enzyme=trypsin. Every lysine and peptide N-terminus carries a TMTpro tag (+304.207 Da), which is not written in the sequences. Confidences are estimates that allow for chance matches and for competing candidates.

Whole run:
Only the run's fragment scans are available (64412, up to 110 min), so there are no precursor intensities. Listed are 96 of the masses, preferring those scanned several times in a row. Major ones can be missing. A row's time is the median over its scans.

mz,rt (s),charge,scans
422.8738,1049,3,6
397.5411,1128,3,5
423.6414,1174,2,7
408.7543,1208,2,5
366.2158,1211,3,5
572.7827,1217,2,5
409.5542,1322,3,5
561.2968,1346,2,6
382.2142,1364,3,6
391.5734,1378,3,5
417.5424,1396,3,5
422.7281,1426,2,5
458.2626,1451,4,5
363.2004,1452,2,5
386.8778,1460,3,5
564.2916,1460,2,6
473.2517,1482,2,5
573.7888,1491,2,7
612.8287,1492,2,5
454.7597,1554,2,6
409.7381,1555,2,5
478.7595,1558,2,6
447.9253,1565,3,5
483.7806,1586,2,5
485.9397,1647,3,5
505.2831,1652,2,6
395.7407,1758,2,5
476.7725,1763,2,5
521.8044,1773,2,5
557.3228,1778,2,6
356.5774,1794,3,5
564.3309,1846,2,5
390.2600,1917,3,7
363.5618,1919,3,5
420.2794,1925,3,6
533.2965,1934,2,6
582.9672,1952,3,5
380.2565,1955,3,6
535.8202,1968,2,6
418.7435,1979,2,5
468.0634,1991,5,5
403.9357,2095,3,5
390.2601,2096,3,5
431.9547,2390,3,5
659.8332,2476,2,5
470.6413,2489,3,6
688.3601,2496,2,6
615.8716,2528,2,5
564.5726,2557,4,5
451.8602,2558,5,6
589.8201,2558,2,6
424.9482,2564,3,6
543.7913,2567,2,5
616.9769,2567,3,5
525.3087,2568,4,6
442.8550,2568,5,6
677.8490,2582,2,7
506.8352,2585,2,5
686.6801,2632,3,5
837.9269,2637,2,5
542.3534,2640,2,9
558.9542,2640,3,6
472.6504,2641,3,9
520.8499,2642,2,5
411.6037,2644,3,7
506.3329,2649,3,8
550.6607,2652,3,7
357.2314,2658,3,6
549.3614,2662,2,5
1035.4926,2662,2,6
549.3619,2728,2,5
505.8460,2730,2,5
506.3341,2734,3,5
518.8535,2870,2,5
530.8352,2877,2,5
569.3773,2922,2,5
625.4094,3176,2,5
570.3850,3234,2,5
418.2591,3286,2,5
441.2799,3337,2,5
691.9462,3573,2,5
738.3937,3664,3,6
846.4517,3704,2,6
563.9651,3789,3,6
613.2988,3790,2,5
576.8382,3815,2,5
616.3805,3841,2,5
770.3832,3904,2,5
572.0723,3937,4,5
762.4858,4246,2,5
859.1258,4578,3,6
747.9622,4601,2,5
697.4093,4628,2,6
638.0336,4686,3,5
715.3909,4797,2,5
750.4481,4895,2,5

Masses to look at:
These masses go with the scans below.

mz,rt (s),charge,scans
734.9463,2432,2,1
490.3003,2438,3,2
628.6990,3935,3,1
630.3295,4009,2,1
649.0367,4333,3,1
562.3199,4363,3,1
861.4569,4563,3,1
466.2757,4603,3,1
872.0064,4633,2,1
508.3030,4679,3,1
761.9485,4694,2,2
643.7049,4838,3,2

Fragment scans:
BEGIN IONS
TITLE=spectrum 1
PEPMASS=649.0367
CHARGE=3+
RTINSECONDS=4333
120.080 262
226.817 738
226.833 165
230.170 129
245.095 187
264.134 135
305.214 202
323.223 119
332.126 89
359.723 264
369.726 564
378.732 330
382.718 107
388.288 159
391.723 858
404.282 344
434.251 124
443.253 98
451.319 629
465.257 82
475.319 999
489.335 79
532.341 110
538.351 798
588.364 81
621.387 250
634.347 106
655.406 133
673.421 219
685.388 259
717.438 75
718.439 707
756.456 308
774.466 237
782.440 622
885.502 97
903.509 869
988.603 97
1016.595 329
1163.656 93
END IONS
Labelled peaks:
  451.319 y1 +K
  538.351 y2 +S
  685.388 y3 +M(ox)
  782.440 y4 +P
  391.723 y4++
  465.257 y5++ +F
  404.282 b1 +V
  475.319 b2 +A
  673.421 b4 +PT
  774.466 b5 +T
  903.509 b6 +E
  1016.595 b7 +L
  1163.656 b8 +F
  621.387 y3-CH4SO
  718.439 y4-CH4SO
  359.723 y4-CH4SO++
  382.718 y4-H2O++
  655.406 b4-H2O
  756.456 b5-H2O
  885.502 b6-H2O
  988.603 a7
  245.095 internal PM(ox)
  332.126 internal PM(ox)S
  120.080 imm(F)
  305.214 tag ion
Proposed peptide: VAPTTELFPM(ox)SK, near certain

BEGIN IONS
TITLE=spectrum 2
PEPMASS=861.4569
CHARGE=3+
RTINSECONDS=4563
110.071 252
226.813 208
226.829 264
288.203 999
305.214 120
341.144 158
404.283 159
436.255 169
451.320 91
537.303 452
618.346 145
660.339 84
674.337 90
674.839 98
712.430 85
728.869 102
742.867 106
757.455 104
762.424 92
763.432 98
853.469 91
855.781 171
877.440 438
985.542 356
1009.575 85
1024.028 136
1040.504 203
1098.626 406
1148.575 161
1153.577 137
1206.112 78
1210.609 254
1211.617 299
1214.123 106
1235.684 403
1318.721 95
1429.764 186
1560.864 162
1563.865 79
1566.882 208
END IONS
Labelled peaks:
  288.203 y2 +LR
  757.455 y6
  985.542 y8 +NN
  1098.626 y9 +L
  1235.684 y10 +H
  618.346 y10++
  1429.764 y12 +GH
  436.255 b1 +M
  537.303 b2 +T
  877.440 b5 +PQD
  1040.504 b6 +Y
  1153.577 b7 +I
  1210.609 b8 +G
  674.337 b9++ +H
  742.867 b10++ +H
  855.781 p-NH3+++
  341.144 internal PQD
  110.071 imm(H)
  305.214 tag ion
  674.839 b9++ M+1
  1211.617 b8 M+1
Proposed peptide: MTPQDYIGHHLNNLQLDLR, near certain

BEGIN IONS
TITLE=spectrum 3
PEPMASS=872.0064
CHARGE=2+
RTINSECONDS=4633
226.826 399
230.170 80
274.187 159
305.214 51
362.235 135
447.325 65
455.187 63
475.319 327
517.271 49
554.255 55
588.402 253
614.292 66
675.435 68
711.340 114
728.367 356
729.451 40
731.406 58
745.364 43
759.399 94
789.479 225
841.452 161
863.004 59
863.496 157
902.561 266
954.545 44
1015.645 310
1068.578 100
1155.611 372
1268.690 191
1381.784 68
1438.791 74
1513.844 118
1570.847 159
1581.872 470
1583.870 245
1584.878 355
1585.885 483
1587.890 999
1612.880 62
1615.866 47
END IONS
Labelled peaks:
  274.187 y2 +VR
  517.271 y4 +NE
  728.367 y6 +PN
  841.452 y7 +L
  1068.578 y9 +NI
  1155.611 y10 +S
  1268.690 y11 +I
  1381.784 y12 +L
  362.235 b1 +G
  475.319 b2 +L
  588.402 b3 +I
  675.435 b4 +S
  789.479 b5 +N
  902.561 b6 +I
  1015.645 b7 +L
  614.292 y5-NH3
  711.340 y6-NH3
  447.325 a2
  863.004 p-H2O++
  863.496 p-NH3++
  455.187 internal PNNE
  554.255 internal PNNEV
  305.214 tag ion
Proposed peptide: GLISNILPNNEVR, toss-up; GLISNIIPNNEVR, toss-up
These differ only by I and L, which have the same mass.

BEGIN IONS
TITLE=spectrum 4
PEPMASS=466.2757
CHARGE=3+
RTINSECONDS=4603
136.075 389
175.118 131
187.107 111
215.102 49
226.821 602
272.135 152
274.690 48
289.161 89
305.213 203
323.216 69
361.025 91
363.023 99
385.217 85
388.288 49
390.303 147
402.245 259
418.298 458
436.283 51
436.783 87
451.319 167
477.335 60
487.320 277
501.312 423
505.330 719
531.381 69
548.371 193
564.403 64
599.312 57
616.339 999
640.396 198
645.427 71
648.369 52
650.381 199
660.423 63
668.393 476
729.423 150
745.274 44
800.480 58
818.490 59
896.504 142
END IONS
Labelled peaks:
  175.118 y1 +R
  289.161 y2 +N
  402.245 y3 +L
  501.312 y4 +V
  616.339 y5 +D
  729.423 y6 +I
  418.298 b1 +I
  505.330 b2 +S
  668.393 b3 +Y
  896.504 b5 +ID
  272.135 y2-NH3
  385.217 y3-NH3
  599.312 y5-NH3
  487.320 b2-H2O
  650.381 b3-H2O
  390.303 a1
  477.335 a2
  640.396 a3
  187.107 internal DV-CO
  215.102 internal DV
  136.075 imm(Y)
  305.213 tag ion
Proposed peptide: ISYIDVLNR, near certain

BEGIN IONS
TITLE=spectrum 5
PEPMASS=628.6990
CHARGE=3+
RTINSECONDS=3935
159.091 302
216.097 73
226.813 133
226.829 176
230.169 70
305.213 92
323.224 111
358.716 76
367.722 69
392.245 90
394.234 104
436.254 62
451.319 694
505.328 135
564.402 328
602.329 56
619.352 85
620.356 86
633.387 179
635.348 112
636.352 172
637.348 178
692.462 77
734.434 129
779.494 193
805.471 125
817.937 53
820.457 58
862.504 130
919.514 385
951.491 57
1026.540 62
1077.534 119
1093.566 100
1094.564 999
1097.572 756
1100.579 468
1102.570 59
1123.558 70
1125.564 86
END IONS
Labelled peaks:
  451.319 y1 +K
  564.402 y2 +I
  692.462 y3 +Q
  779.494 y4 +S
  392.245 b1 +S
  505.328 b2 +I
  633.387 b3 +Q
  734.434 b4 +T
  805.471 b5 +A
  919.514 b7 +GG
  159.091 imm(W)
  305.213 tag ion
Proposed peptide: SIQTAGGWSQIK, near certain

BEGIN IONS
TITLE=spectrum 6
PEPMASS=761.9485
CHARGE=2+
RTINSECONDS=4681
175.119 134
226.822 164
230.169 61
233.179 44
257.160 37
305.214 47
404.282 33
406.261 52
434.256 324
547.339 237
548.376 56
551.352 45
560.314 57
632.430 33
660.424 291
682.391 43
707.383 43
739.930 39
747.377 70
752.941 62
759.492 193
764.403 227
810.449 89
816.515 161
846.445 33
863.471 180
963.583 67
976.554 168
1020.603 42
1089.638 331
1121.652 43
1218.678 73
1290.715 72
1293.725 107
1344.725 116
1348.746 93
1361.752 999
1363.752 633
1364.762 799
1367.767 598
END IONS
Labelled peaks:
  175.119 y1 +R
  560.314 y5
  707.383 y6 +F
  764.403 y7 +G
  863.471 y8 +V
  976.554 y9 +L
  1089.638 y10 +L
  434.256 b1 +E
  547.339 b2 +L
  660.424 b3 +L
  759.492 b4 +V
  816.515 b5 +G
  963.583 b6 +F
  1020.603 b7 +G
  1121.652 b8 +T
  257.160 y2-NH3
  747.377 y7-NH3
  846.445 y8-NH3
  406.261 a1
  632.430 a3
  752.941 p-H2O++
  305.214 tag ion
Proposed peptide: ELLVGFGTQVR, near certain

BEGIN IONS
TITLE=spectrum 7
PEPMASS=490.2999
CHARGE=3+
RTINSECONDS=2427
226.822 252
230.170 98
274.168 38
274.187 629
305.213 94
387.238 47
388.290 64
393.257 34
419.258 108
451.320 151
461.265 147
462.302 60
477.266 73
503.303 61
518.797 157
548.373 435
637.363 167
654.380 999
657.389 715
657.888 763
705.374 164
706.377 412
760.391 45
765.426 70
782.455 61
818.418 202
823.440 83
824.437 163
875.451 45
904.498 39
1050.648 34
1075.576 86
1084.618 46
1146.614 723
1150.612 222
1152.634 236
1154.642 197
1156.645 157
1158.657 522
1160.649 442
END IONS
Labelled peaks:
  451.320 y1 +K
  548.373 y2 +P
  1050.648 y6
  419.258 b1 +N
  637.363 b3 +AF
  765.426 b4 +Q
  461.265 b5++ +R
  904.498 b5-NH3
  462.302 a2
  305.213 tag ion
Proposed peptide: NAFQRPK, very likely

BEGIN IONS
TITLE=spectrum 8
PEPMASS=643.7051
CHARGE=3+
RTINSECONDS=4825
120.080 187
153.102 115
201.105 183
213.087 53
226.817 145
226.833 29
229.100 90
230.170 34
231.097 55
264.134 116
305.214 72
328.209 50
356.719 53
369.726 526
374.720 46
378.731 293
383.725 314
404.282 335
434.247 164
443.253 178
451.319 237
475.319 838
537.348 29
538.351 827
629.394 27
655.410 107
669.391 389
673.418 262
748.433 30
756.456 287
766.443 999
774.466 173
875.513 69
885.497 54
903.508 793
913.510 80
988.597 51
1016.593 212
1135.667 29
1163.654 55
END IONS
Relative to scan 1, the neutral mass is about 15.99 Da lighter. The peaks in common include that scan's b2, b4, b5, b6, b7, b8, y1 and y2. Shifted by that mass, divided by the ion's charge: scan 1's y3 to 669.391, y4 to 766.443, y4++ to 383.725.
Labelled peaks:
  451.319 y1 +K
  538.351 y2 +S
  669.391 y3 +M
  766.443 y4 +P
  383.725 y4++
  913.510 y5 +F
  404.282 b1 +V
  475.319 b2 +A
  673.418 b4 +PT
  774.466 b5 +T
  903.508 b6 +E
  1016.593 b7 +L
  1163.654 b8 +F
  748.433 y4-H2O
  374.720 y4-H2O++
  655.410 b4-H2O
  756.456 b5-H2O
  885.497 b6-H2O
  875.513 a6
  988.597 a7
  1135.667 a8
  201.105 internal PM-CO
  213.087 internal TE-H2O
  229.100 internal PM
  231.097 internal TE
  120.080 imm(F)
  305.214 tag ion
Proposed peptide: VAPTTELFPMSK, near certain

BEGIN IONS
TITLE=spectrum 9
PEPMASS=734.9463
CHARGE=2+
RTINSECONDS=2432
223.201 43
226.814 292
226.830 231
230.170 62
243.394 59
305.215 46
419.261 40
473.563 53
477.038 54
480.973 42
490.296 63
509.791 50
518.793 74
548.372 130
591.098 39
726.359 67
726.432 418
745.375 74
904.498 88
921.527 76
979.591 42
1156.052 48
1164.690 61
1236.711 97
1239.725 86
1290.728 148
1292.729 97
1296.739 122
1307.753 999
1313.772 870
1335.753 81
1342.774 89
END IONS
Labelled peaks:
  548.372 y2 +PK
  979.591 y5 +FQR
  419.261 b1 +N
  490.296 b2 +A
  921.527 b5 +FQR
  509.791 b6++ +P
  904.498 b5-NH3
  726.432 p-NH3++
  305.215 tag ion
Proposed peptide: NAFQRPK, very likely

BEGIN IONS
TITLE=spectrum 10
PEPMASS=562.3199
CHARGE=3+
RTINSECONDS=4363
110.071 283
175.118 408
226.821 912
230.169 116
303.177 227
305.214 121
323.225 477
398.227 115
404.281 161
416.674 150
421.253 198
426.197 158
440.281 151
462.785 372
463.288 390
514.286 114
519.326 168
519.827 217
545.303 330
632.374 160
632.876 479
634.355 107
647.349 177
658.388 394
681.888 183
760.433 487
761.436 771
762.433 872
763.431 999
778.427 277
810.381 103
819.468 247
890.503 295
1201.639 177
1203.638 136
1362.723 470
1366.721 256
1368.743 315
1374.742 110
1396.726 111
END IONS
Labelled peaks:
  175.118 y1 +R
  303.177 y2 +Q
  545.303 y4 +IE
  658.388 y5 +I
  398.227 y6++ +H
  404.281 b1 +V
  819.468 b5
  890.503 b6 +A
  514.286 b7++ +H
  110.071 imm(H)
  305.214 tag ion
Proposed peptide: VTGWAAHIIEQR, near certain

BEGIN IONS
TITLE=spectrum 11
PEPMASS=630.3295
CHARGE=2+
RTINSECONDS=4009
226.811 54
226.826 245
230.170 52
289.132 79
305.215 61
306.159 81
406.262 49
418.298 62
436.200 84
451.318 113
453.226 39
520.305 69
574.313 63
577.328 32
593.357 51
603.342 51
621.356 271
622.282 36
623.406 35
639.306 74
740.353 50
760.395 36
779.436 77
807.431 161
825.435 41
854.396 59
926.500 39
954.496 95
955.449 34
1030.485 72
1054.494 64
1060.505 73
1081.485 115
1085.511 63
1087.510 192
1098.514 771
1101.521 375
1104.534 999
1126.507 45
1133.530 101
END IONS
Labelled peaks:
  306.159 y2 +MR
  453.226 y3 +F
  639.306 y4 +W
  740.353 y5 +T
  854.396 y6 +N
  406.262 b1 +T
  520.305 b2 +N
  621.356 b3 +T
  807.431 b4 +W
  954.496 b5 +F
  289.132 y2-NH3
  436.200 y3-NH3
  622.282 y4-NH3
  603.342 b3-H2O
  593.357 a3
  779.436 a4
  926.500 a5
  305.215 tag ion
Proposed peptide: TNTWFMR, near certain

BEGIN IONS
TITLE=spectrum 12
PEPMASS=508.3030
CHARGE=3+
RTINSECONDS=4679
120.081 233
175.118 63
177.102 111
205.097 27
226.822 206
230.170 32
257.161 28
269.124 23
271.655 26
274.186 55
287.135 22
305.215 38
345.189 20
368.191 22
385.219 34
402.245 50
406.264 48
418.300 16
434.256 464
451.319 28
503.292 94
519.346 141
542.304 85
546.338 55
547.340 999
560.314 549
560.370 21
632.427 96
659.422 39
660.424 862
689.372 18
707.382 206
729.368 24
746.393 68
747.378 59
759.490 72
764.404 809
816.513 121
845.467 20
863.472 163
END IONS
Same neutral mass as scan 6, at another charge and at about the same time. The peaks in common include scan 6's b3, b4, b5, y1, y5, y6, y7 and y8.
Labelled peaks:
  175.118 y1 +R
  274.186 y2 +V
  402.245 y3 +Q
  503.292 y4 +T
  560.314 y5 +G
  707.382 y6 +F
  764.404 y7 +G
  863.472 y8 +V
  434.256 b1 +E
  547.340 b2 +L
  660.424 b3 +L
  759.490 b4 +V
  816.513 b5 +G
  257.161 y2-NH3
  385.219 y3-NH3
  542.304 y5-H2O
  271.655 y5-H2O++
  689.372 y6-H2O
  345.189 y6-H2O++
  746.393 y7-H2O
  747.378 y7-NH3
  845.467 y8-H2O
  406.264 a1
  519.346 a2
  632.427 a3
  177.102 internal GF-CO
  205.097 internal GF
  269.124 internal GTQ-H2O
  287.135 internal GTQ
  120.081 imm(F)
  305.215 tag ion
Proposed peptide: ELLVGFGTQVR, near certain

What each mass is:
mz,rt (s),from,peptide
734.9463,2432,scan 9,NAFQRPK
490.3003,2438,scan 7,NAFQRPK
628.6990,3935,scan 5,SIQTAGGWSQIK
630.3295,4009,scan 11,TNTWFMR
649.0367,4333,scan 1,VAPTTELFPM(ox)SK
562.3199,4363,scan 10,VTGWAAHIIEQR
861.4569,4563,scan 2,MTPQDYIGHHLNNLQLDLR
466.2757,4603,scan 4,ISYIDVLNR
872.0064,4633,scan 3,GLISNILPNNEVR (I or L uncertain)
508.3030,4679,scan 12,ELLVGFGTQVR
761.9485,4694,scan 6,ELLVGFGTQVR
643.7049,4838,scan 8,VAPTTELFPMSK